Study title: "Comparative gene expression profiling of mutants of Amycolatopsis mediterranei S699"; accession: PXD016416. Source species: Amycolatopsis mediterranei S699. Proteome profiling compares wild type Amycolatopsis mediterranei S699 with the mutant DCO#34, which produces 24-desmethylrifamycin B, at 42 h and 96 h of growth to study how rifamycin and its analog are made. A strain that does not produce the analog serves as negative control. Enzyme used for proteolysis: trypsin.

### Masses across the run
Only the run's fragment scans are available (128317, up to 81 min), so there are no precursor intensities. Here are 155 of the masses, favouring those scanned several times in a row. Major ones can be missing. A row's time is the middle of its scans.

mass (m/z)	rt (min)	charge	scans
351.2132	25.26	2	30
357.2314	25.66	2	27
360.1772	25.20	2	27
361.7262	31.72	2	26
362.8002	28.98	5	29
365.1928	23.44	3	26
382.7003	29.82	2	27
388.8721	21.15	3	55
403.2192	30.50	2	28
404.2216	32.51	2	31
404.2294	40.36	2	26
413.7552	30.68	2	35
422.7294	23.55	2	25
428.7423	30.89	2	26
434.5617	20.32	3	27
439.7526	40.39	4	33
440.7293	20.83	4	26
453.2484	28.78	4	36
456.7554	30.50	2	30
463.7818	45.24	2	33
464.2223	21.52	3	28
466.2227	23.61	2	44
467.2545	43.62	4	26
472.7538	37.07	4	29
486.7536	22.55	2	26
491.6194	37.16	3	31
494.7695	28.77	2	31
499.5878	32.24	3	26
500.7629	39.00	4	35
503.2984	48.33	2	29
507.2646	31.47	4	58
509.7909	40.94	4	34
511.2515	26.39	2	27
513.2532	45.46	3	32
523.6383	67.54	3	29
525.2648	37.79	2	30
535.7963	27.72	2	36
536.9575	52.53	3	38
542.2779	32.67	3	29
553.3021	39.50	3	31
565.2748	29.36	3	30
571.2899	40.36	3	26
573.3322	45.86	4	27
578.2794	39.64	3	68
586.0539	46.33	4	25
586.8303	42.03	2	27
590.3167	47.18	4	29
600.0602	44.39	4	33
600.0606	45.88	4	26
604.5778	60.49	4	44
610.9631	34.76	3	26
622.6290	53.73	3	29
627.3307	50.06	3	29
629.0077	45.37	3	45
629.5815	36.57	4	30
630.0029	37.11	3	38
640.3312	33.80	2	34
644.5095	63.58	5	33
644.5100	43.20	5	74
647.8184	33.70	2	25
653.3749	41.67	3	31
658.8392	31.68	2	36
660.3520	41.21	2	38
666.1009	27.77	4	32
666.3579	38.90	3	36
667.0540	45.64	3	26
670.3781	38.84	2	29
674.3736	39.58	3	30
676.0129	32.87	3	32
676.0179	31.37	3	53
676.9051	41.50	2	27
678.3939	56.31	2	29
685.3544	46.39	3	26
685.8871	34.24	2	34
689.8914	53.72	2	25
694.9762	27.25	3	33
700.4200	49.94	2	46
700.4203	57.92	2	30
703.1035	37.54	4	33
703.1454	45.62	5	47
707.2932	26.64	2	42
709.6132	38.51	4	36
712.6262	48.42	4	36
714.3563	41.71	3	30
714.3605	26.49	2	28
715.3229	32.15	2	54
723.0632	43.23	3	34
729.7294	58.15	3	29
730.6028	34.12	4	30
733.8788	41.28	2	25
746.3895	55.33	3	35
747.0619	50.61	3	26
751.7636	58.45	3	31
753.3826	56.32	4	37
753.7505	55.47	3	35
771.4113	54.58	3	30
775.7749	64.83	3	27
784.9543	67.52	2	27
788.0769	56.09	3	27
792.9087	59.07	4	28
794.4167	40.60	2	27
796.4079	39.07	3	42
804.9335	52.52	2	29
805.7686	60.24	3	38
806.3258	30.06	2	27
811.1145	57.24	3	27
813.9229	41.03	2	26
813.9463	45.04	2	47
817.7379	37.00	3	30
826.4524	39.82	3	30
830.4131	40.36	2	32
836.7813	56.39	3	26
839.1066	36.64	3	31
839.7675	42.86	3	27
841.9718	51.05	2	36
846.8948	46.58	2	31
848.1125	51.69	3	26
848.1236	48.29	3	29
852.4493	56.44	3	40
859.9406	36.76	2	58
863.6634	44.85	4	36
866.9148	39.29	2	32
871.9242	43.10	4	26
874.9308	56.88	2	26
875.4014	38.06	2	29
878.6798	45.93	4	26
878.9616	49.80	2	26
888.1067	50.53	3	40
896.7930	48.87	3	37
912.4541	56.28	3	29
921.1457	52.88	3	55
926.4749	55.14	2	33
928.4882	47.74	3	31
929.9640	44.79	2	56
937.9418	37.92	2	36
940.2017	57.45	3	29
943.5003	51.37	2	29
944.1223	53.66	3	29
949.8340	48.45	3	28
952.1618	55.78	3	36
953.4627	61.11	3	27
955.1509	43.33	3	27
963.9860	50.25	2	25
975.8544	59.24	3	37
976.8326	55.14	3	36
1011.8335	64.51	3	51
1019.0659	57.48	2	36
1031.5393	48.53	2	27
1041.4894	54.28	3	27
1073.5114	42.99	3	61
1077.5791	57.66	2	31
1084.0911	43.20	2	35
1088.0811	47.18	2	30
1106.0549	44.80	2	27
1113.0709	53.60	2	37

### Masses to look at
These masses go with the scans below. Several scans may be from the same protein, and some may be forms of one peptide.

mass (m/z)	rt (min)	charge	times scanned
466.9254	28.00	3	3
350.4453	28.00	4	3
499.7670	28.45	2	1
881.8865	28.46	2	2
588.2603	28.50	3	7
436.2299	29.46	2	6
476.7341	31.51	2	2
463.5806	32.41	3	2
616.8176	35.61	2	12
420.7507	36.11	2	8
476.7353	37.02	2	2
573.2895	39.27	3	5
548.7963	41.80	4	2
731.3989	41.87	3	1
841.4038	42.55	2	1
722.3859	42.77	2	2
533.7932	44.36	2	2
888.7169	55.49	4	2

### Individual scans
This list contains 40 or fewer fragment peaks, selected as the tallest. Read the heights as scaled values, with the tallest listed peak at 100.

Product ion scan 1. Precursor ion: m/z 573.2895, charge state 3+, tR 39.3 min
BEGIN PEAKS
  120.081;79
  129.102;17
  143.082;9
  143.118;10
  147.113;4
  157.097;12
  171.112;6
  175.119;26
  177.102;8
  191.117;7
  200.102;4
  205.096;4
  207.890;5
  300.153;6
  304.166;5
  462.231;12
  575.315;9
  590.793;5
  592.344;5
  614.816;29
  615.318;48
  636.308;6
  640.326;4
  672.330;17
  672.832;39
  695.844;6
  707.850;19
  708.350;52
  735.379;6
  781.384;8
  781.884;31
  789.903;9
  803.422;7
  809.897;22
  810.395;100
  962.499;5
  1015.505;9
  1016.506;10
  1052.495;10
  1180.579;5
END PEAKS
Matches:
  VGFADGRPDEVLTADR - confident, 99%
From: Mycothione reductase (RAM_10420, A0A9R0U7E3)
Explained peaks:
BEGIN PEAKS
  120.081;79 Imm-F
  129.102;17 a2
  143.082;9 ?
  143.118;10 ?
  147.113;4 ?
  157.097;12 b2
  171.112;6 ?
  175.119;26 y1
  177.102;8 int GF-CO
  191.117;7 ?
  200.102;4 ?
  205.096;4 int GF
  207.890;5 ?
  300.153;6 ?
  304.166;5 b3
  462.231;12 y4
  575.315;9 y5
  590.793;5 ?
  592.344;5 ?
  614.816;29 y11(2+)
  615.318;48 ?
  636.308;6 ?
  640.326;4 ?
  672.330;17 y12(2+)
  672.832;39 ?
  695.844;6 ?
  707.850;19 y13(2+)
  708.350;52 ?
  735.379;6 ?
  781.384;8 y14(2+)
  781.884;31 ?
  789.903;9 ?
  803.422;7 y7
  809.897;22 y15(2+)
  810.395;100 ?
  962.499;5 ?
  1015.505;9 y9
  1016.506;10 y9 iso1
  1052.495;10 ?
  1180.579;5 ?
END PEAKS

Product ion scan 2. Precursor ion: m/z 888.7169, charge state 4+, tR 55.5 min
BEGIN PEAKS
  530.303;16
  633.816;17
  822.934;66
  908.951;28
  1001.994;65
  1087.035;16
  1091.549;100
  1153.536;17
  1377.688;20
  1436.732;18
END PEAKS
Matches:
  AVGLAFQHVDDLLGIWGDPAVTGKPVYSDLQNR - probable, 90%
From: Dimethylallyltranstransferase (RAM_07705, A0A9R0U6X8)
Explained peaks:
BEGIN PEAKS
  530.303;16 y4
  633.816;17 b12(2+)
  822.934;66 y15(2+)
  908.951;28 y17(2+)
  1001.994;65 y18(2+)
  1087.035;16 y20(2+)
  1091.549;100 y9
  1153.536;17 b11
  1377.688;20 y12
  1436.732;18 b14
END PEAKS

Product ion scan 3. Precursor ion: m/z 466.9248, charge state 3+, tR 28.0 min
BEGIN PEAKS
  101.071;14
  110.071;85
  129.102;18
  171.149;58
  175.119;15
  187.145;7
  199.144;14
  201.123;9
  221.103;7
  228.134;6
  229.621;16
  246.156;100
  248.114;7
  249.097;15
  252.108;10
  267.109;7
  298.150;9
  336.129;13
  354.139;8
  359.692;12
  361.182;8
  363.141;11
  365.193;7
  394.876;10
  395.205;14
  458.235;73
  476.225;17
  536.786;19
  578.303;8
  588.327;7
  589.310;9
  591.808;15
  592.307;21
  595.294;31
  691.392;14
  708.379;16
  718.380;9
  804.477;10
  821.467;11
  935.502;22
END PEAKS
Matches:
  VVQHNLLHPDAR - confident, 99%
From: Mycothione reductase (RAM_10420, A0A9R0U7E3)
Explained peaks:
BEGIN PEAKS
  101.071;14 Imm-Q
  110.071;85 Imm-H
  129.102;18 ?
  171.149;58 a2
  175.119;15 y1
  187.145;7 ?
  199.144;14 b2
  201.123;9 ?
  221.103;7 ?
  228.134;6 int VQ
  229.621;16 y4(2+)
  246.156;100 y2
  248.114;7 ?
  249.097;15 ?
  252.108;10 int HN
  267.109;7 ?
  298.150;9 y5(2+)
  336.129;13 ?
  354.139;8 ?
  359.692;12 ?
  361.182;8 y3
  363.141;11 ?
  365.193;7 int VQH
  394.876;10 ?
  395.205;14 ?
  458.235;73 y4
  476.225;17 ?
  536.786;19 y9(2+)
  578.303;8 b5
  588.327;7 ?
  589.310;9 ?
  591.808;15 y10-H2O(2+)
  592.307;21 ?
  595.294;31 y5
  691.392;14 b6
  708.379;16 y6
  718.380;9 ?
  804.477;10 b7
  821.467;11 y7
  935.502;22 y8
END PEAKS

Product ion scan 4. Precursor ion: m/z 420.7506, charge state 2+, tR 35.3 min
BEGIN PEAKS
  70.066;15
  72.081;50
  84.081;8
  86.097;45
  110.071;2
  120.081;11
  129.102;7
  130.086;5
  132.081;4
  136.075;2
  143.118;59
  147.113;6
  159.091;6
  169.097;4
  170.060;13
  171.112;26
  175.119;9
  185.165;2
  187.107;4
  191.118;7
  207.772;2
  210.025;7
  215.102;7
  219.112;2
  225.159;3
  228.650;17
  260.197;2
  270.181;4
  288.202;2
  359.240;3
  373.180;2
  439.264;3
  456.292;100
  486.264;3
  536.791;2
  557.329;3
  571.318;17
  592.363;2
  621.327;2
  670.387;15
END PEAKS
Matches:
  GLVDPALR - confident, 99%
From: Dimethylallyltranstransferase (RAM_07705, A0A9R0U6X8)
Explained peaks:
BEGIN PEAKS
  70.066;15 Imm-P
  72.081;50 Imm-V
  84.081;8 ?
  86.097;45 Imm-L/I
  110.071;2 ?
  120.081;11 ?
  129.102;7 ?
  130.086;5 ?
  132.081;4 ?
  136.075;2 ?
  143.118;59 a2
  147.113;6 ?
  159.091;6 ?
  169.097;4 int PA
  170.060;13 ?
  171.112;26 b2
  175.119;9 y1
  185.165;2 ?
  187.107;4 int VD-CO
  191.118;7 ?
  207.772;2 ?
  210.025;7 ?
  215.102;7 int VD
  219.112;2 ?
  225.159;3 ?
  228.650;17 y4(2+)
  260.197;2 ?
  270.181;4 b3
  288.202;2 y2
  359.240;3 y3
  373.180;2 ?
  439.264;3 y4-NH3
  456.292;100 y4
  486.264;3 ?
  536.791;2 ?
  557.329;3 ?
  571.318;17 y5
  592.363;2 ?
  621.327;2 ?
  670.387;15 y6
END PEAKS

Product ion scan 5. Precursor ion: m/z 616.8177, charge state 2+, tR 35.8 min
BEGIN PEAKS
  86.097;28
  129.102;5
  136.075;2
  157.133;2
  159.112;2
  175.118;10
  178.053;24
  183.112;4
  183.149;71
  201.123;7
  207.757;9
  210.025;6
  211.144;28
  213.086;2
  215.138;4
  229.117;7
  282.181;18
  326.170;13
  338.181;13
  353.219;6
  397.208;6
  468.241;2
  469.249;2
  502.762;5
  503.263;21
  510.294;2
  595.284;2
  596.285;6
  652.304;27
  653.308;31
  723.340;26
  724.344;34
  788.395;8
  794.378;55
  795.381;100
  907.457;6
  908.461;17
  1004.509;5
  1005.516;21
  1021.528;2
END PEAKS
Matches:
  IDPIAAGGAEYR - confident, 99%
From: Mycothione reductase (RAM_10420, A0A9R0U7E3)
Explained peaks:
BEGIN PEAKS
  86.097;28 Imm-L/I
  129.102;5 ?
  136.075;2 Imm-Y
  157.133;2 ?
  159.112;2 ?
  175.118;10 y1
  178.053;24 ?
  183.112;4 ?
  183.149;71 ?
  201.123;7 a2
  207.757;9 ?
  210.025;6 ?
  211.144;28 ?
  213.086;2 ?
  215.138;4 ?
  229.117;7 b2
  282.181;18 int PIA
  326.170;13 b3
  338.181;13 y2
  353.219;6 int PIAA
  397.208;6 int DPIA
  468.241;2 ?
  469.249;2 ?
  502.762;5 y10(2+)
  503.263;21 ?
  510.294;2 b5
  595.284;2 y5
  596.285;6 ?
  652.304;27 y6
  653.308;31 ?
  723.340;26 y7
  724.344;34 ?
  788.395;8 ?
  794.378;55 y8
  795.381;100 ?
  907.457;6 y9
  908.461;17 ?
  1004.509;5 y10
  1005.516;21 ?
  1021.528;2 ?
END PEAKS

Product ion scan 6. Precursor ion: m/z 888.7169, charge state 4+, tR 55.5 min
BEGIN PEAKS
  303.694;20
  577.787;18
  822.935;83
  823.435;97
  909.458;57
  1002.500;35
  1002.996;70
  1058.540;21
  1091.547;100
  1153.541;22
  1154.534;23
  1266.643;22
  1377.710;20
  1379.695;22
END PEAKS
Same precursor as scan 2 and at about the same time. Recurring here: that scan's b11, y9, y12 and y15(2+).
Matches:
  AVGLAFQHVDDLLGIWGDPAVTGKPVYSDLQNR - possible, 60%
  anything else - possible, 40%
From: Dimethylallyltranstransferase (RAM_07705, A0A9R0U6X8), if the peptide is right
Explained peaks:
BEGIN PEAKS
  303.694;20 ?
  577.787;18 ?
  822.935;83 y15(2+)
  823.435;97 y15(2+) iso1
  909.458;57 ?
  1002.500;35 ?
  1002.996;70 b19(2+)
  1058.540;21 y19(2+)
  1091.547;100 y9
  1153.541;22 b11
  1154.534;23 b11 iso1
  1266.643;22 b12
  1377.710;20 y12
  1379.695;22 ?
END PEAKS

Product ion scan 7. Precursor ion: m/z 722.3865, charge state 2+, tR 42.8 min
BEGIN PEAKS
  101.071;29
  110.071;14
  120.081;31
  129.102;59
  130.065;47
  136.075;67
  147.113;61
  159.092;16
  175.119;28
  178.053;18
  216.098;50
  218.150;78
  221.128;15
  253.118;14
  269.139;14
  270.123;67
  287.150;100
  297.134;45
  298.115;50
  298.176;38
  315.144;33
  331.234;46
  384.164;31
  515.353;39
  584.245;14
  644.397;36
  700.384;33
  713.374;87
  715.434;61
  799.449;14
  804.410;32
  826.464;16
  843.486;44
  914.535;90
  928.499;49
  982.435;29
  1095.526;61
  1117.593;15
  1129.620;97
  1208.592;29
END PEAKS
Matches:
  QWSQAQAEALLAK - confident, 99%
From: Dimethylallyltranstransferase (RAM_07705, A0A9R0U6X8)
Explained peaks:
BEGIN PEAKS
  101.071;29 a1
  110.071;14 ?
  120.081;31 ?
  129.102;59 y1-H2O
  130.065;47 ?
  136.075;67 ?
  147.113;61 y1
  159.092;16 Imm-W
  175.119;28 ?
  178.053;18 ?
  216.098;50 int SQ
  218.150;78 y2
  221.128;15 ?
  253.118;14 ?
  269.139;14 ?
  270.123;67 ?
  287.150;100 a2
  297.134;45 b2-H2O
  298.115;50 b2-NH3
  298.176;38 ?
  315.144;33 b2
  331.234;46 y3
  384.164;31 b3-H2O
  515.353;39 y5
  584.245;14 b5-NH3
  644.397;36 y6
  700.384;33 ?
  713.374;87 precursor-H2O(2+)
  715.434;61 y7
  799.449;14 ?
  804.410;32 ?
  826.464;16 y8-NH3
  843.486;44 y8
  914.535;90 y9
  928.499;49 ?
  982.435;29 b9-H2O
  1095.526;61 b10-H2O
  1117.593;15 ?
  1129.620;97 y11
  1208.592;29 ?
END PEAKS

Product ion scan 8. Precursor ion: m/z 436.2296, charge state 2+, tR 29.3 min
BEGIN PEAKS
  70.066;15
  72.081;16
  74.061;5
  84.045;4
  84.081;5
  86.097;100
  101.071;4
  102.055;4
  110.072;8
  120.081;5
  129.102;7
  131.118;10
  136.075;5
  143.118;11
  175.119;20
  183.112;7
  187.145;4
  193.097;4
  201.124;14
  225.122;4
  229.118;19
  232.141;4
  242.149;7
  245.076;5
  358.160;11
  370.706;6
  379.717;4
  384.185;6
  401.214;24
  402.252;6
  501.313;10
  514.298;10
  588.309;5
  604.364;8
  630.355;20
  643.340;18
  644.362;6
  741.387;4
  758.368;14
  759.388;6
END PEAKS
Matches:
  LDELPER - confident, 99%
From: Mycothione reductase (RAM_10420, A0A9R0U7E3)
Explained peaks:
BEGIN PEAKS
  70.066;15 Imm-P
  72.081;16 ?
  74.061;5 ?
  84.045;4 Imm-E-H2O
  84.081;5 ?
  86.097;100 Imm-L/I
  101.071;4 ?
  102.055;4 Imm-E
  110.072;8 ?
  120.081;5 ?
  129.102;7 ?
  131.118;10 ?
  136.075;5 ?
  143.118;11 ?
  175.119;20 y1
  183.112;7 ?
  187.145;4 ?
  193.097;4 ?
  201.124;14 a2
  225.122;4 ?
  229.118;19 b2
  232.141;4 ?
  242.149;7 ?
  245.076;5 int DE
  358.160;11 b3
  370.706;6 ?
  379.717;4 ?
  384.185;6 y3-NH3
  401.214;24 y3
  402.252;6 ?
  501.313;10 ?
  514.298;10 y4
  588.309;5 ?
  604.364;8 ?
  630.355;20 ?
  643.340;18 y5
  644.362;6 ?
  741.387;4 ?
  758.368;14 y6
  759.388;6 ?
END PEAKS

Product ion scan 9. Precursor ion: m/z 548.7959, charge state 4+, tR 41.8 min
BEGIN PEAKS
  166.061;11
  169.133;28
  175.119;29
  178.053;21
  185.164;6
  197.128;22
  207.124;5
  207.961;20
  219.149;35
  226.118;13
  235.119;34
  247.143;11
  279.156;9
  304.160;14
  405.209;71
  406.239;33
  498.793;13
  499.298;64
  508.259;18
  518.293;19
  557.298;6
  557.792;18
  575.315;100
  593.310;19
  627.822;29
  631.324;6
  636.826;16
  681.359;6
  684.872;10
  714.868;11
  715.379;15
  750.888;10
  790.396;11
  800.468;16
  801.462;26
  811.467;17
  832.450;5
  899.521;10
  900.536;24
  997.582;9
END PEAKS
Matches:
  FVPHAVFTHPQVASVGLTER - probable, 90%
From: Mycothione reductase (RAM_10420, A0A9R0U7E3)
Explained peaks:
BEGIN PEAKS
  166.061;11 ?
  169.133;28 ?
  175.119;29 y1
  178.053;21 ?
  185.164;6 ?
  197.128;22 ?
  207.124;5 ?
  207.961;20 ?
  219.149;35 a2
  226.118;13 ?
  235.119;34 ?
  247.143;11 b2
  279.156;9 y5-H2O(2+)
  304.160;14 y2
  405.209;71 y3
  406.239;33 ?
  498.793;13 ?
  499.298;64 ?
  508.259;18 ?
  518.293;19 y4
  557.298;6 y5-H2O
  557.792;18 ?
  575.315;100 y5
  593.310;19 ?
  627.822;29 ?
  631.324;6 b11(2+)
  636.826;16 ?
  681.359;6 ?
  684.872;10 ?
  714.868;11 ?
  715.379;15 ?
  750.888;10 b14-H2O(2+)
  790.396;11 ?
  800.468;16 ?
  801.462;26 ?
  811.467;17 ?
  832.450;5 y8
  899.521;10 ?
  900.536;24 ?
  997.582;9 ?
END PEAKS

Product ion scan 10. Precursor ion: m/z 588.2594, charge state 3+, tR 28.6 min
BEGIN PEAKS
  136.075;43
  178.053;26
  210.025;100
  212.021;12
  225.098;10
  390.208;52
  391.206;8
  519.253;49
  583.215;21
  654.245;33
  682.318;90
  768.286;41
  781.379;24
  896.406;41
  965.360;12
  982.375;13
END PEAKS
Matches:
  SHEDNANVDVYEGTGR - confident, 99%
From: Mycothione reductase (RAM_10420, A0A9R0U7E3)
Explained peaks:
BEGIN PEAKS
  136.075;43 Imm-Y
  178.053;26 ?
  210.025;100 ?
  212.021;12 ?
  225.098;10 b2
  390.208;52 y4
  391.206;8 ?
  519.253;49 y5
  583.215;21 b5
  654.245;33 b6
  682.318;90 y6
  768.286;41 b7
  781.379;24 y7
  896.406;41 y8
  965.360;12 b9-NH3
  982.375;13 b9
END PEAKS

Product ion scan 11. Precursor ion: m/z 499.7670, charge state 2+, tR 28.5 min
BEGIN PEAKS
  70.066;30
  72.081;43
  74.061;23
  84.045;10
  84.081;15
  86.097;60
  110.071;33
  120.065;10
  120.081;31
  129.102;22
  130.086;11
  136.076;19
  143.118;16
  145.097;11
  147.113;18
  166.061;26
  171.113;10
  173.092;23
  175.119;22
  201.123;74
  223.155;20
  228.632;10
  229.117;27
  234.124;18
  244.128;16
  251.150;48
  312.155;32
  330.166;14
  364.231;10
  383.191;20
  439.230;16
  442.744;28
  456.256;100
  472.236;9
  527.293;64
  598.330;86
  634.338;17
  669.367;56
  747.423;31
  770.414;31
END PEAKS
Matches:
  DLTAAAPPSR - confident, 99%
From: Dimethylallyltranstransferase (RAM_07705, A0A9R0U6X8)
Explained peaks:
BEGIN PEAKS
  70.066;30 Imm-P
  72.081;43 ?
  74.061;23 Imm-T
  84.045;10 ?
  84.081;15 ?
  86.097;60 Imm-L/I
  110.071;33 ?
  120.065;10 ?
  120.081;31 ?
  129.102;22 ?
  130.086;11 ?
  136.076;19 ?
  143.118;16 ?
  145.097;11 int TA-CO
  147.113;18 ?
  166.061;26 ?
  171.113;10 ?
  173.092;23 int TA
  175.119;22 y1
  201.123;74 a2
  223.155;20 ?
  228.632;10 ?
  229.117;27 b2
  234.124;18 ?
  244.128;16 int TAA
  251.150;48 ?
  312.155;32 b3-H2O
  330.166;14 b3
  364.231;10 ?
  383.191;20 b4-H2O
  439.230;16 y4-NH3
  442.744;28 ?
  456.256;100 y4
  472.236;9 b5
  527.293;64 y5
  598.330;86 y6
  634.338;17 ?
  669.367;56 y7
  747.423;31 ?
  770.414;31 y8
END PEAKS

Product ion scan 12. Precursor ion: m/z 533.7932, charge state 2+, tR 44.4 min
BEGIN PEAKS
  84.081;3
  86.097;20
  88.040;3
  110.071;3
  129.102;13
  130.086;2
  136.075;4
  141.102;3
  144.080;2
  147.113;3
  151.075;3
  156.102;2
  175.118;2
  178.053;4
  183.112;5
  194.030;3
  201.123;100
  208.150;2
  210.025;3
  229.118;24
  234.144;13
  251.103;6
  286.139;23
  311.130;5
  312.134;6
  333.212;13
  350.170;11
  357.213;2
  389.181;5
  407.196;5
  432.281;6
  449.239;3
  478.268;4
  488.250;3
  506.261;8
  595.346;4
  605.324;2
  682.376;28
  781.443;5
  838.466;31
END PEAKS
Matches:
  DLGVSYVVSK - confident, 99%
From: Mycothione reductase (RAM_10420, A0A9R0U7E3)
Explained peaks:
BEGIN PEAKS
  84.081;3 Imm-K-NH3
  86.097;20 Imm-L/I
  88.040;3 a1
  110.071;3 ?
  129.102;13 y1-H2O
  130.086;2 y1-NH3
  136.075;4 Imm-Y
  141.102;3 ?
  144.080;2 ?
  147.113;3 y1
  151.075;3 ?
  156.102;2 ?
  175.118;2 ?
  178.053;4 ?
  183.112;5 ?
  194.030;3 ?
  201.123;100 a2
  208.150;2 ?
  210.025;3 ?
  229.118;24 b2
  234.144;13 y2
  251.103;6 int SY
  286.139;23 b3
  311.130;5 ?
  312.134;6 ?
  333.212;13 y3
  350.170;11 int VSY
  357.213;2 int LGVS
  389.181;5 ?
  407.196;5 ?
  432.281;6 y4
  449.239;3 int VSYV
  478.268;4 ?
  488.250;3 ?
  506.261;8 ?
  595.346;4 y5
  605.324;2 ?
  682.376;28 y6
  781.443;5 y7
  838.466;31 y8
END PEAKS

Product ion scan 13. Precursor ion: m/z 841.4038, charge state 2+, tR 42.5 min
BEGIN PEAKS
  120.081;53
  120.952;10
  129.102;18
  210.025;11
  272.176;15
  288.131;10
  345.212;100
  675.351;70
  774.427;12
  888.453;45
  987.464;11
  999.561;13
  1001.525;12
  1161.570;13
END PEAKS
Matches:
  GTFGGTC[Carbamidomethyl]LNVGC[Carbamidomethyl]IPTK - probable, 90%
From: Mycothione reductase (RAM_10420, A0A9R0U7E3)
Explained peaks:
BEGIN PEAKS
  120.081;53 Imm-F
  120.952;10 ?
  129.102;18 y1-H2O
  210.025;11 ?
  272.176;15 ?
  288.131;10 b3-H2O
  345.212;100 y3
  675.351;70 y6
  774.427;12 y7
  888.453;45 y8
  987.464;11 ?
  999.561;13 ?
  1001.525;12 y9
  1161.570;13 y10
END PEAKS

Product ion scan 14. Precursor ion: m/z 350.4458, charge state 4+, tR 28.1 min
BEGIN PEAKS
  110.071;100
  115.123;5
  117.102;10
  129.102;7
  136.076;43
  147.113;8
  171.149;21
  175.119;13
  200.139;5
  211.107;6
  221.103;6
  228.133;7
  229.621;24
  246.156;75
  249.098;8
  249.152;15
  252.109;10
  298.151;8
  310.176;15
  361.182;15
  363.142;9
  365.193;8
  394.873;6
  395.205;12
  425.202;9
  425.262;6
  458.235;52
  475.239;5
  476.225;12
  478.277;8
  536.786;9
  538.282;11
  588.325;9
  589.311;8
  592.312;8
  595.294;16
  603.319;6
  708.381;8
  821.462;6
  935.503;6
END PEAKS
Same neutral mass as scan 3, at another charge and at about the same time. The peaks in common include that scan's y4, y4(2+), y5, y5(2+), y6, y7, y8 and y9(2+).
Matches:
  VVQHNLLHPDAR - confident, 99%
From: Mycothione reductase (RAM_10420, A0A9R0U7E3)
Explained peaks:
BEGIN PEAKS
  110.071;100 Imm-H
  115.123;5 ?
  117.102;10 ?
  129.102;7 ?
  136.076;43 ?
  147.113;8 ?
  171.149;21 a2
  175.119;13 y1
  200.139;5 int VQ-CO
  211.107;6 ?
  221.103;6 ?
  228.133;7 int VQ
  229.621;24 y4(2+)
  246.156;75 y2
  249.098;8 ?
  249.152;15 ?
  252.109;10 int HN
  298.151;8 y5(2+)
  310.176;15 b3-NH3
  361.182;15 y3
  363.142;9 ?
  365.193;8 int VQH
  394.873;6 ?
  395.205;12 ?
  425.202;9 ?
  425.262;6 ?
  458.235;52 y4
  475.239;5 ?
  476.225;12 ?
  478.277;8 int HNLL
  536.786;9 y9(2+)
  538.282;11 ?
  588.325;9 ?
  589.311;8 ?
  592.312;8 ?
  595.294;16 y5
  603.319;6 ?
  708.381;8 y6
  821.462;6 y7
  935.503;6 y8
END PEAKS

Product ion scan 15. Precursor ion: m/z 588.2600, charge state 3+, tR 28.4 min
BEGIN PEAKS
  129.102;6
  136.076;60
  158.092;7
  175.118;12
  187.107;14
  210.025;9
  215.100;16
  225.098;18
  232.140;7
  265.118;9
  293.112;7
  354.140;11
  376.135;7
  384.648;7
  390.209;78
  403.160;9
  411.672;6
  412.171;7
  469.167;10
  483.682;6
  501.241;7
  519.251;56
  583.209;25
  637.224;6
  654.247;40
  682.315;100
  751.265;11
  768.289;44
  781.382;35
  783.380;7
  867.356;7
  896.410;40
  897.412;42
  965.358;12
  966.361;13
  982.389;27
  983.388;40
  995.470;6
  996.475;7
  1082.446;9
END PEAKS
The same precursor as scan 10 and at about the same time. Recurring here: scan 10's b6, b7, b9, y4, y5, y6, y7 and y8.
Matches:
  SHEDNANVDVYEGTGR - confident, 99%
From: Mycothione reductase (RAM_10420, A0A9R0U7E3)
Explained peaks:
BEGIN PEAKS
  129.102;6 ?
  136.076;60 Imm-Y
  158.092;7 y1-NH3
  175.118;12 y1
  187.107;14 int VD-CO
  210.025;9 ?
  215.100;16 int VD
  225.098;18 b2
  232.140;7 y2
  265.118;9 int YE-CO
  293.112;7 int YE
  354.140;11 b3
  376.135;7 b7-NH3(2+)
  384.648;7 b7(2+)
  390.209;78 y4
  403.160;9 ?
  411.672;6 ?
  412.171;7 ?
  469.167;10 b4
  483.682;6 ?
  501.241;7 y5-H2O
  519.251;56 y5
  583.209;25 b5
  637.224;6 b6-NH3
  654.247;40 b6
  682.315;100 y6
  751.265;11 b7-NH3
  768.289;44 b7
  781.382;35 y7
  783.380;7 ?
  867.356;7 b8
  896.410;40 y8
  897.412;42 y8 iso1
  965.358;12 b9-NH3
  966.361;13 b9-NH3 iso1
  982.389;27 b9
  983.388;40 ?
  995.470;6 y9
  996.475;7 y9 iso1
  1082.446;9 ?
END PEAKS

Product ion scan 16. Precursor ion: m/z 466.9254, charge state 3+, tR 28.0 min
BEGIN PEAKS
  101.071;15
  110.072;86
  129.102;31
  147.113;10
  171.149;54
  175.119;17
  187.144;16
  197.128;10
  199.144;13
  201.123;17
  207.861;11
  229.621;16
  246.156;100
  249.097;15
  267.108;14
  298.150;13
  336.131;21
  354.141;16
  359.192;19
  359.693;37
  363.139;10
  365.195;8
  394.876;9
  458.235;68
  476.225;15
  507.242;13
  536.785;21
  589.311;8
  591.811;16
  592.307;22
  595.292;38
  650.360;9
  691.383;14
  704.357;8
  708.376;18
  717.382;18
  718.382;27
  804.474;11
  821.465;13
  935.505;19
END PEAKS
Same neutral mass as scan 14, in a different charge state and at about the same time. Shared peaks include scan 14's y4, y4(2+), y5, y5(2+), y6, y7, y8 and y9(2+).
Matches:
  VVQHNLLHPDAR - confident, 99%
From: Mycothione reductase (RAM_10420, A0A9R0U7E3)
Explained peaks:
BEGIN PEAKS
  101.071;15 Imm-Q
  110.072;86 Imm-H
  129.102;31 ?
  147.113;10 ?
  171.149;54 a2
  175.119;17 y1
  187.144;16 ?
  197.128;10 ?
  199.144;13 b2
  201.123;17 ?
  207.861;11 ?
  229.621;16 y4(2+)
  246.156;100 y2
  249.097;15 ?
  267.108;14 ?
  298.150;13 y5(2+)
  336.131;21 ?
  354.141;16 ?
  359.192;19 ?
  359.693;37 ?
  363.139;10 ?
  365.195;8 int VQH
  394.876;9 ?
  458.235;68 y4
  476.225;15 ?
  507.242;13 ?
  536.785;21 y9(2+)
  589.311;8 ?
  591.811;16 y10-H2O(2+)
  592.307;22 y10-NH3(2+)
  595.292;38 y5
  650.360;9 ?
  691.383;14 b6
  704.357;8 ?
  708.376;18 y6
  717.382;18 ?
  718.382;27 ?
  804.474;11 b7
  821.465;13 y7
  935.505;19 y8
END PEAKS

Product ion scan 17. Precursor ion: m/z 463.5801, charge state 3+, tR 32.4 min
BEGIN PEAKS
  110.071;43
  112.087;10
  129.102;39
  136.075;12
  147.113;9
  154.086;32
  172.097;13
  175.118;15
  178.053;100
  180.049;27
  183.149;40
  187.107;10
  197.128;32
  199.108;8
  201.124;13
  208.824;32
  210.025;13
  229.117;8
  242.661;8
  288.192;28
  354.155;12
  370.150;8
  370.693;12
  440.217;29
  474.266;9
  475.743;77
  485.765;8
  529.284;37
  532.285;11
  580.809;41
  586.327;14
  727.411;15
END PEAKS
Compared with scan 5, the neutral mass is about 156.10 Da heavier. Recurring here: that scan's b2 and y1. Shifted by that mass, divided by the ion's charge: scan 5's y10(2+) to 580.809 (y11(2+) here).
Matches:
  IDPIAAGGAEYRR - probable, 90%
From: Mycothione reductase (RAM_10420, A0A9R0U7E3)
Explained peaks:
BEGIN PEAKS
  110.071;43 ?
  112.087;10 Imm-R-NH3
  129.102;39 ?
  136.075;12 Imm-Y
  147.113;9 ?
  154.086;32 ?
  172.097;13 ?
  175.118;15 y1
  178.053;100 ?
  180.049;27 ?
  183.149;40 ?
  187.107;10 ?
  197.128;32 ?
  199.108;8 ?
  201.124;13 a2
  208.824;32 ?
  210.025;13 ?
  229.117;8 b2
  242.661;8 ?
  288.192;28 ?
  354.155;12 ?
  370.150;8 ?
  370.693;12 ?
  440.217;29 y8(2+)
  474.266;9 ?
  475.743;77 y9(2+)
  485.765;8 ?
  529.284;37 ?
  532.285;11 y10(2+)
  580.809;41 y11(2+)
  586.327;14 ?
  727.411;15 ?
END PEAKS

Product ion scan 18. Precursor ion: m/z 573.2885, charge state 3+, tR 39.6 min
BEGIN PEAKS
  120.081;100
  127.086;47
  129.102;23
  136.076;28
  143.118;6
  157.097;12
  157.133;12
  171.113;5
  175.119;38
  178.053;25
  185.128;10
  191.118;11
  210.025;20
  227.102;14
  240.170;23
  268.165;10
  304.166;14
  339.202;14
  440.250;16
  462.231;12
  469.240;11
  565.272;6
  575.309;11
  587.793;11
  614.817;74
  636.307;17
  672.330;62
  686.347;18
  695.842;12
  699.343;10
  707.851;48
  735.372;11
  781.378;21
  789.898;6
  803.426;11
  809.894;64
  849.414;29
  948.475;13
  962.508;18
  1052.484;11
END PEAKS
Same precursor as scan 1 and at about the same time. Shared peaks include that scan's y4, y5, y7, y11(2+), y12(2+), y13(2+), y14(2+) and y15(2+).
Matches:
  VGFADGRPDEVLTADR - confident, 99%
From: Mycothione reductase (RAM_10420, A0A9R0U7E3)
Explained peaks:
BEGIN PEAKS
  120.081;100 Imm-F
  127.086;47 ?
  129.102;23 a2
  136.076;28 ?
  143.118;6 ?
  157.097;12 b2
  157.133;12 ?
  171.113;5 ?
  175.119;38 y1
  178.053;25 ?
  185.128;10 ?
  191.118;11 ?
  210.025;20 ?
  227.102;14 ?
  240.170;23 ?
  268.165;10 ?
  304.166;14 b3
  339.202;14 ?
  440.250;16 ?
  462.231;12 y4
  469.240;11 ?
  565.272;6 ?
  575.309;11 y5
  587.793;11 ?
  614.817;74 y11(2+)
  636.307;17 ?
  672.330;62 y12(2+)
  686.347;18 ?
  695.842;12 ?
  699.343;10 y13-NH3(2+)
  707.851;48 y13(2+)
  735.372;11 ?
  781.378;21 y14(2+)
  789.898;6 ?
  803.426;11 y7
  809.894;64 y15(2+)
  849.414;29 ?
  948.475;13 ?
  962.508;18 ?
  1052.484;11 ?
END PEAKS

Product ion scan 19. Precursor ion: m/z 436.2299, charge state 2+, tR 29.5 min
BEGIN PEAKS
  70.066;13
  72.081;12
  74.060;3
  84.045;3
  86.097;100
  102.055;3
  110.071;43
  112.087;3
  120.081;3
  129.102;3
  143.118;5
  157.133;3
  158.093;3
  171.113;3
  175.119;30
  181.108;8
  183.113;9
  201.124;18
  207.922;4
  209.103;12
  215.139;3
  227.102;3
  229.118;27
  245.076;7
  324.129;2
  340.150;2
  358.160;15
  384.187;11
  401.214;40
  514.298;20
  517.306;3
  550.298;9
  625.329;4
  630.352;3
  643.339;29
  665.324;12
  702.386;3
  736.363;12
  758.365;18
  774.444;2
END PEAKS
Same precursor as scan 8 and at about the same time. Recurring here: scan 8's b2, b3, y1, y3, y4, y5 and y6.
Matches:
  LDELPER - confident, 99%
From: Mycothione reductase (RAM_10420, A0A9R0U7E3)
Explained peaks:
BEGIN PEAKS
  70.066;13 Imm-P
  72.081;12 ?
  74.060;3 ?
  84.045;3 Imm-E-H2O
  86.097;100 Imm-L/I
  102.055;3 Imm-E
  110.071;43 ?
  112.087;3 Imm-R-NH3
  120.081;3 ?
  129.102;3 ?
  143.118;5 ?
  157.133;3 ?
  158.093;3 y1-NH3
  171.113;3 ?
  175.119;30 y1
  181.108;8 ?
  183.113;9 ?
  201.124;18 a2
  207.922;4 ?
  209.103;12 ?
  215.139;3 ?
  227.102;3 int PE
  229.118;27 b2
  245.076;7 int DE
  324.129;2 ?
  340.150;2 b3-H2O
  358.160;15 b3
  384.187;11 y3-NH3
  401.214;40 y3
  514.298;20 y4
  517.306;3 ?
  550.298;9 ?
  625.329;4 y5-H2O
  630.352;3 ?
  643.339;29 y5
  665.324;12 ?
  702.386;3 ?
  736.363;12 ?
  758.365;18 y6
  774.444;2 ?
END PEAKS
Apparently also in the isolation window: HADLFDR [z=2] - 209.103: b2 | 324.129: b3 | 550.298: y4 | 665.324: y5 | 736.363: y6

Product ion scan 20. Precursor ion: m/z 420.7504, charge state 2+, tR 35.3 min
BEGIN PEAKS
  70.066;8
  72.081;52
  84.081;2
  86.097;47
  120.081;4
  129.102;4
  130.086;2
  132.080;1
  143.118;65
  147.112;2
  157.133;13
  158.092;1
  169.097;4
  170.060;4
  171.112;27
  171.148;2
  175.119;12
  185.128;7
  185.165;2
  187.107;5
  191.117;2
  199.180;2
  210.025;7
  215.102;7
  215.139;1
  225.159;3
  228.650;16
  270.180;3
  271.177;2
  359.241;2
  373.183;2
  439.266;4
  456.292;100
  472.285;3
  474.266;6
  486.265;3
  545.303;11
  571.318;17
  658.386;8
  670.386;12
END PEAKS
Same precursor as scan 4 and at about the same time. Recurring here: scan 4's b2, b3, y1, y3, y4, y4(2+), y5 and y6.
Matches:
  GLVDPALR - confident, 99%
From: Dimethylallyltranstransferase (RAM_07705, A0A9R0U6X8)
Explained peaks:
BEGIN PEAKS
  70.066;8 Imm-P
  72.081;52 Imm-V
  84.081;2 ?
  86.097;47 Imm-L/I
  120.081;4 ?
  129.102;4 ?
  130.086;2 ?
  132.080;1 ?
  143.118;65 a2
  147.112;2 ?
  157.133;13 int AL-CO
  158.092;1 y1-NH3
  169.097;4 int PA
  170.060;4 ?
  171.112;27 b2
  171.148;2 ?
  175.119;12 y1
  185.128;7 int AL
  185.165;2 ?
  187.107;5 int VD-CO
  191.117;2 ?
  199.180;2 ?
  210.025;7 ?
  215.102;7 int VD
  215.139;1 ?
  225.159;3 ?
  228.650;16 y4(2+)
  270.180;3 b3
  271.177;2 y2-NH3
  359.241;2 y3
  373.183;2 ?
  439.266;4 y4-NH3
  456.292;100 y4
  472.285;3 ?
  474.266;6 ?
  486.265;3 ?
  545.303;11 ?
  571.318;17 y5
  658.386;8 ?
  670.386;12 y6
END PEAKS

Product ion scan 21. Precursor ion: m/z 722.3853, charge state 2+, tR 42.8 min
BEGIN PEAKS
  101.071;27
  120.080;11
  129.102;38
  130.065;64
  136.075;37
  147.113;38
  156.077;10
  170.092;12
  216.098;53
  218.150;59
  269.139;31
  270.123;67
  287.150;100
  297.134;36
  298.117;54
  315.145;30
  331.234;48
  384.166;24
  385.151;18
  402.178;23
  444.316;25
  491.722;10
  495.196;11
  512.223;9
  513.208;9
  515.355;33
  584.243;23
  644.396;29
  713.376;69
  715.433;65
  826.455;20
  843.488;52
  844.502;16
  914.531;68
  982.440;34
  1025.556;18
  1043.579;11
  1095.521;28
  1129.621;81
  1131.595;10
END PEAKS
The same precursor as scan 7 and at about the same time. The peaks in common include that scan's y2, y3, y5, y6, y7, y8, y9 and y11.
Matches:
  QWSQAQAEALLAK - confident, 99%
From: Dimethylallyltranstransferase (RAM_07705, A0A9R0U6X8)
Explained peaks:
BEGIN PEAKS
  101.071;27 a1
  120.080;11 ?
  129.102;38 y1-H2O
  130.065;64 ?
  136.075;37 ?
  147.113;38 y1
  156.077;10 ?
  170.092;12 ?
  216.098;53 int SQ
  218.150;59 y2
  269.139;31 ?
  270.123;67 ?
  287.150;100 a2
  297.134;36 b2-H2O
  298.117;54 b2-NH3
  315.145;30 b2
  331.234;48 y3
  384.166;24 b3-H2O
  385.151;18 b3-NH3
  402.178;23 b3
  444.316;25 y4
  491.722;10 ?
  495.196;11 ?
  512.223;9 b4-H2O
  513.208;9 b4-NH3
  515.355;33 y5
  584.243;23 b5-NH3
  644.396;29 y6
  713.376;69 precursor-H2O(2+)
  715.433;65 y7
  826.455;20 ?
  843.488;52 y8
  844.502;16 ?
  914.531;68 y9
  982.440;34 b9-H2O
  1025.556;18 y10-NH3
  1043.579;11 ?
  1095.521;28 b10-H2O
  1129.621;81 y11
  1131.595;10 ?
END PEAKS

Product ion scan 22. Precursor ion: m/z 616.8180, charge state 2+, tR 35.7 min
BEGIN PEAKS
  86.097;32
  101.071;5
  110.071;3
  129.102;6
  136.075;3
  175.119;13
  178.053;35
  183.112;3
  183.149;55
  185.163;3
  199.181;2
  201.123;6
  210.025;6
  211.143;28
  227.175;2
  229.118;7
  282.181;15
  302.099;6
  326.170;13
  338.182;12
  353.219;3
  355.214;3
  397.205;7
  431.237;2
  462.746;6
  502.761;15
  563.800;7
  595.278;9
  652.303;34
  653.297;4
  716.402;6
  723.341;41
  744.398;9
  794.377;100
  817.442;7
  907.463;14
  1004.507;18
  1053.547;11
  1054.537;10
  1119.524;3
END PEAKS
The same precursor as scan 5 and at about the same time. The peaks in common include that scan's y2, y5, y6, y7, y8, y9, y10 and y10(2+).
Matches:
  IDPIAAGGAEYR - confident, 99%
From: Mycothione reductase (RAM_10420, A0A9R0U7E3)
Explained peaks:
BEGIN PEAKS
  86.097;32 Imm-L/I
  101.071;5 ?
  110.071;3 ?
  129.102;6 ?
  136.075;3 Imm-Y
  175.119;13 y1
  178.053;35 ?
  183.112;3 ?
  183.149;55 int PI-CO
  185.163;3 ?
  199.181;2 ?
  201.123;6 a2
  210.025;6 ?
  211.143;28 int PI
  227.175;2 ?
  229.118;7 b2
  282.181;15 int PIA
  302.099;6 ?
  326.170;13 b3
  338.182;12 y2
  353.219;3 int PIAA
  355.214;3 ?
  397.205;7 int DPIA
  431.237;2 ?
  462.746;6 ?
  502.761;15 y10(2+)
  563.800;7 ?
  595.278;9 y5
  652.303;34 y6
  653.297;4 ?
  716.402;6 ?
  723.341;41 y7
  744.398;9 ?
  794.377;100 y8
  817.442;7 ?
  907.463;14 y9
  1004.507;18 y10
  1053.547;11 ?
  1054.537;10 ?
  1119.524;3 ?
END PEAKS

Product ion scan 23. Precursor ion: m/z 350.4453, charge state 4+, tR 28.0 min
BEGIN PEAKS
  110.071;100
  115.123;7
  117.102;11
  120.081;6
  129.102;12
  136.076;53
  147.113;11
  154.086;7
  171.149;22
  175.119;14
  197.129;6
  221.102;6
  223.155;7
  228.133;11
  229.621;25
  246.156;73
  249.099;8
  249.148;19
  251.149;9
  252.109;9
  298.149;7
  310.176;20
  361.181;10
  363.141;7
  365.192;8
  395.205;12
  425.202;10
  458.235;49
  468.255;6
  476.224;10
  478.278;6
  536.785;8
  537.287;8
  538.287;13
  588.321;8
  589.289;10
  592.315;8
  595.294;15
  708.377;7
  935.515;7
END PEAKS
The same neutral mass as scan 3, in a different charge state and at about the same time. The peaks in common include that scan's y2, y3, y4, y4(2+), y5, y5(2+), y6 and y9(2+).
Matches:
  VVQHNLLHPDAR - confident, 99%
From: Mycothione reductase (RAM_10420, A0A9R0U7E3)
Explained peaks:
BEGIN PEAKS
  110.071;100 Imm-H
  115.123;7 ?
  117.102;11 ?
  120.081;6 ?
  129.102;12 ?
  136.076;53 ?
  147.113;11 ?
  154.086;7 ?
  171.149;22 a2
  175.119;14 y1
  197.129;6 ?
  221.102;6 ?
  223.155;7 int LH-CO
  228.133;11 int VQ
  229.621;25 y4(2+)
  246.156;73 y2
  249.099;8 ?
  249.148;19 ?
  251.149;9 int LH
  252.109;9 int HN
  298.149;7 y5(2+)
  310.176;20 b3-NH3
  361.181;10 y3
  363.141;7 ?
  365.192;8 int VQH
  395.205;12 ?
  425.202;10 ?
  458.235;49 y4
  468.255;6 y8(2+)
  476.224;10 ?
  478.278;6 int HNLL
  536.785;8 y9(2+)
  537.287;8 y9(2+) iso1
  538.287;13 ?
  588.321;8 ?
  589.289;10 ?
  592.315;8 ?
  595.294;15 y5
  708.377;7 y6
  935.515;7 ?
END PEAKS

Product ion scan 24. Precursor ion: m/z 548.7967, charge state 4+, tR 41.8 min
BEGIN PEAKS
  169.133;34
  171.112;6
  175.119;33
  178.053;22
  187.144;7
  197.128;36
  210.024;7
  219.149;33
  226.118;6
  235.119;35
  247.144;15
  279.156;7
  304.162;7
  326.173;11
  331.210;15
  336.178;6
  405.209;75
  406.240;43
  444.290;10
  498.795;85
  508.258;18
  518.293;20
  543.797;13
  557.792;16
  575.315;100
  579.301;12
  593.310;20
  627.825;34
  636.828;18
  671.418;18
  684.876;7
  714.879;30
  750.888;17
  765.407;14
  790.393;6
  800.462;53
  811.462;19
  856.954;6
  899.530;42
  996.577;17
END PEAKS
Same precursor as scan 9 and at about the same time. Recurring here: scan 9's b2, y1, y2, y3, y4 and y5.
Matches:
  FVPHAVFTHPQVASVGLTER - probable, 90%
From: Mycothione reductase (RAM_10420, A0A9R0U7E3)
Explained peaks:
BEGIN PEAKS
  169.133;34 ?
  171.112;6 ?
  175.119;33 y1
  178.053;22 ?
  187.144;7 ?
  197.128;36 ?
  210.024;7 ?
  219.149;33 a2
  226.118;6 ?
  235.119;35 ?
  247.144;15 b2
  279.156;7 y5-H2O(2+)
  304.162;7 y2
  326.173;11 ?
  331.210;15 ?
  336.178;6 ?
  405.209;75 y3
  406.240;43 ?
  444.290;10 ?
  498.795;85 ?
  508.258;18 ?
  518.293;20 y4
  543.797;13 ?
  557.792;16 ?
  575.315;100 y5
  579.301;12 ?
  593.310;20 ?
  627.825;34 ?
  636.828;18 ?
  671.418;18 ?
  684.876;7 ?
  714.879;30 ?
  750.888;17 b14-H2O(2+)
  765.407;14 ?
  790.393;6 ?
  800.462;53 ?
  811.462;19 ?
  856.954;6 ?
  899.530;42 ?
  996.577;17 ?
END PEAKS
Apparently also in the isolation window: VPVENLIGVR [z=2] - 197.128: b2 | 331.210: y3 | 444.290: y4 | 671.418: y6 | 800.462: y7 | 899.530: y8 | 996.577: y9

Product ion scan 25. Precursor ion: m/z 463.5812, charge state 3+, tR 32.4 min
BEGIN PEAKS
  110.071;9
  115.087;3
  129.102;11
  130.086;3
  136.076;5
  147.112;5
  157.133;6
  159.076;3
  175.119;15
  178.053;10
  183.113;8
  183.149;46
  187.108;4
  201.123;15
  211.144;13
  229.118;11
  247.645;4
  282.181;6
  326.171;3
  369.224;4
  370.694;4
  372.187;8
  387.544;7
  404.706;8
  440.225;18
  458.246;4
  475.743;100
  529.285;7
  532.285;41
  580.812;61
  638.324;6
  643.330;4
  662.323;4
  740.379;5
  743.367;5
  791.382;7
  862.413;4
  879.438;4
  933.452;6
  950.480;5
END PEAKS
The same precursor as scan 17 and at about the same time. Recurring here: scan 17's b2, y1, y8(2+), y9(2+), y10(2+) and y11(2+).
Matches:
  IDPIAAGGAEYRR - confident, 99%
From: Mycothione reductase (RAM_10420, A0A9R0U7E3)
Explained peaks:
BEGIN PEAKS
  110.071;9 ?
  115.087;3 ?
  129.102;11 ?
  130.086;3 ?
  136.076;5 Imm-Y
  147.112;5 ?
  157.133;6 ?
  159.076;3 ?
  175.119;15 y1
  178.053;10 ?
  183.113;8 ?
  183.149;46 int PI-CO
  187.108;4 ?
  201.123;15 a2
  211.144;13 int PI
  229.118;11 b2
  247.645;4 y3(2+)
  282.181;6 int PIA
  326.171;3 b3
  369.224;4 ?
  370.694;4 ?
  372.187;8 ?
  387.544;7 y11(3+)
  404.706;8 y7(2+)
  440.225;18 y8(2+)
  458.246;4 ?
  475.743;100 y9(2+)
  529.285;7 ?
  532.285;41 y10(2+)
  580.812;61 y11(2+)
  638.324;6 y12(2+)
  643.330;4 ?
  662.323;4 ?
  740.379;5 ?
  743.367;5 ?
  791.382;7 y7-NH3
  862.413;4 y8-NH3
  879.438;4 y8
  933.452;6 y9-NH3
  950.480;5 y9
END PEAKS

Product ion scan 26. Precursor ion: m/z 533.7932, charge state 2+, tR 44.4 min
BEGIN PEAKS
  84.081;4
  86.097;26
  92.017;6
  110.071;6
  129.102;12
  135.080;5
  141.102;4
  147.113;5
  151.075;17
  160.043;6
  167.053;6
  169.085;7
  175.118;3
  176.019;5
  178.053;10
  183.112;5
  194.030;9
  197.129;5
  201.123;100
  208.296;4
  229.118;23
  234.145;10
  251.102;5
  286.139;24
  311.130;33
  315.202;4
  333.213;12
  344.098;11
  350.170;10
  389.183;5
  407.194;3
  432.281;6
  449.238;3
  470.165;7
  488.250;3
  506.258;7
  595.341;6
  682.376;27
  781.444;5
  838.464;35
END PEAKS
The same precursor as scan 12 and at about the same time. The peaks in common include that scan's y1, y2, y3, y4, y5, y6, y7 and y8.
Matches:
  DLGVSYVVSK - confident, 99%
From: Mycothione reductase (RAM_10420, A0A9R0U7E3)
Explained peaks:
BEGIN PEAKS
  84.081;4 Imm-K-NH3
  86.097;26 Imm-L/I
  92.017;6 ?
  110.071;6 ?
  129.102;12 y1-H2O
  135.080;5 ?
  141.102;4 ?
  147.113;5 y1
  151.075;17 ?
  160.043;6 ?
  167.053;6 ?
  169.085;7 ?
  175.118;3 ?
  176.019;5 ?
  178.053;10 ?
  183.112;5 ?
  194.030;9 ?
  197.129;5 ?
  201.123;100 a2
  208.296;4 ?
  229.118;23 b2
  234.145;10 y2
  251.102;5 int SY
  286.139;24 b3
  311.130;33 ?
  315.202;4 y3-H2O
  333.213;12 y3
  344.098;11 ?
  350.170;10 int VSY
  389.183;5 ?
  407.194;3 int GVSY
  432.281;6 y4
  449.238;3 int VSYV
  470.165;7 ?
  488.250;3 ?
  506.258;7 ?
  595.341;6 y5
  682.376;27 y6
  781.444;5 y7
  838.464;35 y8
END PEAKS

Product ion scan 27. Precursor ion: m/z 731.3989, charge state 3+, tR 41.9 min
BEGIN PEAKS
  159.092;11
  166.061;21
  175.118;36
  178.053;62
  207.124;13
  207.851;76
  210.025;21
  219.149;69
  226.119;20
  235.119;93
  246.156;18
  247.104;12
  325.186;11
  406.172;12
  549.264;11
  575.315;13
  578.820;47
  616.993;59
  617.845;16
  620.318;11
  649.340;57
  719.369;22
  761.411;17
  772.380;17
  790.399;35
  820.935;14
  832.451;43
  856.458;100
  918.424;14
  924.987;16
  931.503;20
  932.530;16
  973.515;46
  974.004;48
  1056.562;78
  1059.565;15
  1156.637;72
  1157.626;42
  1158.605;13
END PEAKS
Same neutral mass as scan 9, in a different charge state and at about the same time. Recurring here: scan 9's y1, y5 and y8.
Matches:
  FVPHAVFTHPQVASVGLTER - probable, 90%
From: Mycothione reductase (RAM_10420, A0A9R0U7E3)
Explained peaks:
BEGIN PEAKS
  159.092;11 ?
  166.061;21 ?
  175.118;36 y1
  178.053;62 ?
  207.124;13 ?
  207.851;76 ?
  210.025;21 ?
  219.149;69 a2
  226.119;20 ?
  235.119;93 ?
  246.156;18 ?
  247.104;12 ?
  325.186;11 int PQV
  406.172;12 ?
  549.264;11 ?
  575.315;13 y5
  578.820;47 y11(2+)
  616.993;59 y17(3+)
  617.845;16 ?
  620.318;11 ?
  649.340;57 y18(3+)
  719.369;22 ?
  761.411;17 y7
  772.380;17 ?
  790.399;35 ?
  820.935;14 y15(2+)
  832.451;43 y8
  856.458;100 y16(2+)
  918.424;14 ?
  924.987;16 y17(2+)
  931.503;20 y9
  932.530;16 ?
  973.515;46 y18(2+)
  974.004;48 ?
  1056.562;78 ?
  1059.565;15 y10
  1156.637;72 y11
  1157.626;42 ?
  1158.605;13 ?
END PEAKS

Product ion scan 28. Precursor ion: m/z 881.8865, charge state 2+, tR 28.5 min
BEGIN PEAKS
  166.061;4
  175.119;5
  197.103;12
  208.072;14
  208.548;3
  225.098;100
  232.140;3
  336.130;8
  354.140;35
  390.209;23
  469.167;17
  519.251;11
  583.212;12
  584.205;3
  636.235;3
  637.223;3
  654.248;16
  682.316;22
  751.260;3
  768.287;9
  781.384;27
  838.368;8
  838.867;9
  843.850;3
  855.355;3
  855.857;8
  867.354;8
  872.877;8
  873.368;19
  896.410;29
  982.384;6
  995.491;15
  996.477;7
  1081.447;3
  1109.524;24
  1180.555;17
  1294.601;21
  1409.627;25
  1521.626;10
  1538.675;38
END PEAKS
The same neutral mass as scan 15, at another charge and at about the same time. Recurring here: scan 15's b9, y1, y2, y4, y5, y6, y7 and y8.
Matches:
  SHEDNANVDVYEGTGR - confident, 99%
From: Mycothione reductase (RAM_10420, A0A9R0U7E3)
Explained peaks:
BEGIN PEAKS
  166.061;4 ?
  175.119;5 y1
  197.103;12 a2
  208.072;14 ?
  208.548;3 ?
  225.098;100 b2
  232.140;3 y2
  336.130;8 b3-H2O
  354.140;35 b3
  390.209;23 y4
  469.167;17 b4
  519.251;11 y5
  583.212;12 b5
  584.205;3 ?
  636.235;3 b6-H2O
  637.223;3 b6-NH3
  654.248;16 b6
  682.316;22 y6
  751.260;3 b7-NH3
  768.287;9 b7
  781.384;27 y7
  838.368;8 y15(2+)
  838.867;9 y15(2+) iso1
  843.850;3 ?
  855.355;3 ?
  855.857;8 ?
  867.354;8 b8
  872.877;8 precursor-H2O(2+)
  873.368;19 precursor-NH3(2+)
  896.410;29 y8
  982.384;6 b9
  995.491;15 ?
  996.477;7 ?
  1081.447;3 b10
  1109.524;24 y10
  1180.555;17 y11
  1294.601;21 y12
  1409.627;25 y13
  1521.626;10 ?
  1538.675;38 y14
END PEAKS

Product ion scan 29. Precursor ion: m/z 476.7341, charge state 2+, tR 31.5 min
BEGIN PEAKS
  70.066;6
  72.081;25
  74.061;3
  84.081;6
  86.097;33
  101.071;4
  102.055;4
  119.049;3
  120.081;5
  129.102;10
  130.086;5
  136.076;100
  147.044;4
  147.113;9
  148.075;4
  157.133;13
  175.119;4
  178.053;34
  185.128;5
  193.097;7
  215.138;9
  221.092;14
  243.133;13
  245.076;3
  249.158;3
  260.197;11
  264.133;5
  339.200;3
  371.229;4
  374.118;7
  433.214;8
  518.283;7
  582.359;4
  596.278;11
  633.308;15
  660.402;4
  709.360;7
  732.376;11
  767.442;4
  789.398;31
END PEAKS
Matches:
  YGVDEELK - confident, 99%
From: Mycothione reductase (RAM_10420, A0A9R0U7E3)
Explained peaks:
BEGIN PEAKS
  70.066;6 ?
  72.081;25 Imm-V
  74.061;3 ?
  84.081;6 Imm-K-NH3
  86.097;33 Imm-L/I
  101.071;4 ?
  102.055;4 Imm-E
  119.049;3 ?
  120.081;5 ?
  129.102;10 y1-H2O
  130.086;5 y1-NH3
  136.076;100 Imm-Y
  147.044;4 ?
  147.113;9 y1
  148.075;4 ?
  157.133;13 ?
  175.119;4 ?
  178.053;34 ?
  185.128;5 ?
  193.097;7 a2
  215.138;9 int EL-CO
  221.092;14 b2
  243.133;13 int EL
  245.076;3 int DE
  249.158;3 ?
  260.197;11 y2
  264.133;5 ?
  339.200;3 ?
  371.229;4 y3-H2O
  374.118;7 int DEE
  433.214;8 ?
  518.283;7 y4
  582.359;4 ?
  596.278;11 ?
  633.308;15 y5
  660.402;4 ?
  709.360;7 ?
  732.376;11 y6
  767.442;4 ?
  789.398;31 y7
END PEAKS

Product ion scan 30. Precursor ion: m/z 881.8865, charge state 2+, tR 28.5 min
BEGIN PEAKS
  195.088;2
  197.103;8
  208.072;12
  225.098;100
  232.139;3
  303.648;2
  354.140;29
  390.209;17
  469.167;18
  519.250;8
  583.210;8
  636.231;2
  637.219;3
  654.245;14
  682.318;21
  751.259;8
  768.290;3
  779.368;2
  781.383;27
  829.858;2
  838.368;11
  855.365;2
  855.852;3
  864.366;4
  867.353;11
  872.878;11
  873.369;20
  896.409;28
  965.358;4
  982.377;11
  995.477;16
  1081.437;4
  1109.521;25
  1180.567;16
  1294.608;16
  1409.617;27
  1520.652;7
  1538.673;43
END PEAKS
The same precursor as scan 28 and at about the same time. The peaks in common include scan 28's y7, y8, y10, y11, y12, y13, y14 and y15(2+).
Matches:
  SHEDNANVDVYEGTGR - confident, 99%
From: Mycothione reductase (RAM_10420, A0A9R0U7E3)
Explained peaks:
BEGIN PEAKS
  195.088;2 ?
  197.103;8 a2
  208.072;12 ?
  225.098;100 b2
  232.139;3 y2
  303.648;2 ?
  354.140;29 b3
  390.209;17 y4
  469.167;18 b4
  519.250;8 y5
  583.210;8 b5
  636.231;2 b6-H2O
  637.219;3 b6-NH3
  654.245;14 b6
  682.318;21 y6
  751.259;8 b7-NH3
  768.290;3 b7
  779.368;2 ?
  781.383;27 y7
  829.858;2 y15-NH3(2+)
  838.368;11 y15(2+)
  855.365;2 ?
  855.852;3 ?
  864.366;4 ?
  867.353;11 b8
  872.878;11 precursor-H2O(2+)
  873.369;20 precursor-NH3(2+)
  896.409;28 y8
  965.358;4 b9-NH3
  982.377;11 b9
  995.477;16 y9
  1081.437;4 ?
  1109.521;25 y10
  1180.567;16 y11
  1294.608;16 y12
  1409.617;27 y13
  1520.652;7 y14-H2O
  1538.673;43 y14
END PEAKS

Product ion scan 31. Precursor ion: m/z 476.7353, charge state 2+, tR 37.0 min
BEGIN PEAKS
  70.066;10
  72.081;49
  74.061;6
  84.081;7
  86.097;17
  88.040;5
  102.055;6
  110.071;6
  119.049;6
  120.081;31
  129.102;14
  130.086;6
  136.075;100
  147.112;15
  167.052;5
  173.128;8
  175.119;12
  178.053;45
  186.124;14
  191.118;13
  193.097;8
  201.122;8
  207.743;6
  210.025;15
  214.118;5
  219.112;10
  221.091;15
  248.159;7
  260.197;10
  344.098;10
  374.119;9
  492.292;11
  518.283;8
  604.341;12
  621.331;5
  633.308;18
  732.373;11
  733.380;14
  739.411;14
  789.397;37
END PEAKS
The same precursor as scan 29, but 5 min later. Shared peaks include that scan's b2, y1, y2, y4, y5, y6 and y7.
Matches:
  YGVDEELK - confident, 99%
From: Mycothione reductase (RAM_10420, A0A9R0U7E3)
Explained peaks:
BEGIN PEAKS
  70.066;10 ?
  72.081;49 Imm-V
  74.061;6 ?
  84.081;7 Imm-K-NH3
  86.097;17 Imm-L/I
  88.040;5 Imm-D
  102.055;6 Imm-E
  110.071;6 ?
  119.049;6 ?
  120.081;31 ?
  129.102;14 y1-H2O
  130.086;6 y1-NH3
  136.075;100 Imm-Y
  147.112;15 y1
  167.052;5 ?
  173.128;8 ?
  175.119;12 ?
  178.053;45 ?
  186.124;14 ?
  191.118;13 ?
  193.097;8 a2
  201.122;8 ?
  207.743;6 ?
  210.025;15 ?
  214.118;5 ?
  219.112;10 ?
  221.091;15 b2
  248.159;7 ?
  260.197;10 y2
  344.098;10 ?
  374.119;9 int DEE
  492.292;11 ?
  518.283;8 y4
  604.341;12 ?
  621.331;5 ?
  633.308;18 y5
  732.373;11 y6
  733.380;14 ?
  739.411;14 ?
  789.397;37 y7
END PEAKS

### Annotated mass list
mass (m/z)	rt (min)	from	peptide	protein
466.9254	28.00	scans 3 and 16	VVQHNLLHPDAR	Mycothione reductase (A0A9R0U7E3)
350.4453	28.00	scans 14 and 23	VVQHNLLHPDAR	Mycothione reductase (A0A9R0U7E3)
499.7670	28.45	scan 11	DLTAAAPPSR	Dimethylallyltranstransferase (A0A9R0U6X8)
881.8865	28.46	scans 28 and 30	SHEDNANVDVYEGTGR	Mycothione reductase (A0A9R0U7E3)
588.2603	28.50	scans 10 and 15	SHEDNANVDVYEGTGR	Mycothione reductase (A0A9R0U7E3)
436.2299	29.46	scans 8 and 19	LDELPER	Mycothione reductase (A0A9R0U7E3)
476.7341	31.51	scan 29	YGVDEELK	Mycothione reductase (A0A9R0U7E3)
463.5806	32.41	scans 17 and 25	IDPIAAGGAEYRR	Mycothione reductase (A0A9R0U7E3)
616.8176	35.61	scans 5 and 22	IDPIAAGGAEYR	Mycothione reductase (A0A9R0U7E3)
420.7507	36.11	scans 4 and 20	GLVDPALR	Dimethylallyltranstransferase (A0A9R0U6X8)
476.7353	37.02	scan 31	YGVDEELK	Mycothione reductase (A0A9R0U7E3)
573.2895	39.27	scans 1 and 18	VGFADGRPDEVLTADR	Mycothione reductase (A0A9R0U7E3)
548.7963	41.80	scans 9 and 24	FVPHAVFTHPQVASVGLTER	Mycothione reductase (A0A9R0U7E3)
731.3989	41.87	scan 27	FVPHAVFTHPQVASVGLTER	Mycothione reductase (A0A9R0U7E3)
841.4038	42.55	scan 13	GTFGGTC[Carbamidomethyl]LNVGC[Carbamidomethyl]IPTK	Mycothione reductase (A0A9R0U7E3)
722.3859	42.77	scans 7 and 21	QWSQAQAEALLAK	Dimethylallyltranstransferase (A0A9R0U6X8)
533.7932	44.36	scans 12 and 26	DLGVSYVVSK	Mycothione reductase (A0A9R0U7E3)
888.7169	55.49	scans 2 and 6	AVGLAFQHVDDLLGIWGDPAVTGKPVYSDLQNR	Dimethylallyltranstransferase (A0A9R0U6X8)

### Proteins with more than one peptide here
- Scans 1, 3, 5, 8, 9, 10, 12, 13, 14, 15, 16, 17, 18, 19, 22, 23, 24, 25, 26, 27, 28, 29, 30 and 31: 10 peptides of Mycothione reductase (RAM_10420, A0A9R0U7E3). These scans cover residues 33-48, 66-73, 88-116, 125-140, 171-177, 329-340, 347-366 and 370-379 of its 464 residues.
- Scans 2, 4, 7, 11, 20 and 21: 4 peptides of Dimethylallyltranstransferase (RAM_07705, A0A9R0U6X8). These scans cover residues 22-29, 216-248, 297-309 and 313-322 of its 339 residues. Scan 6 may belong here too.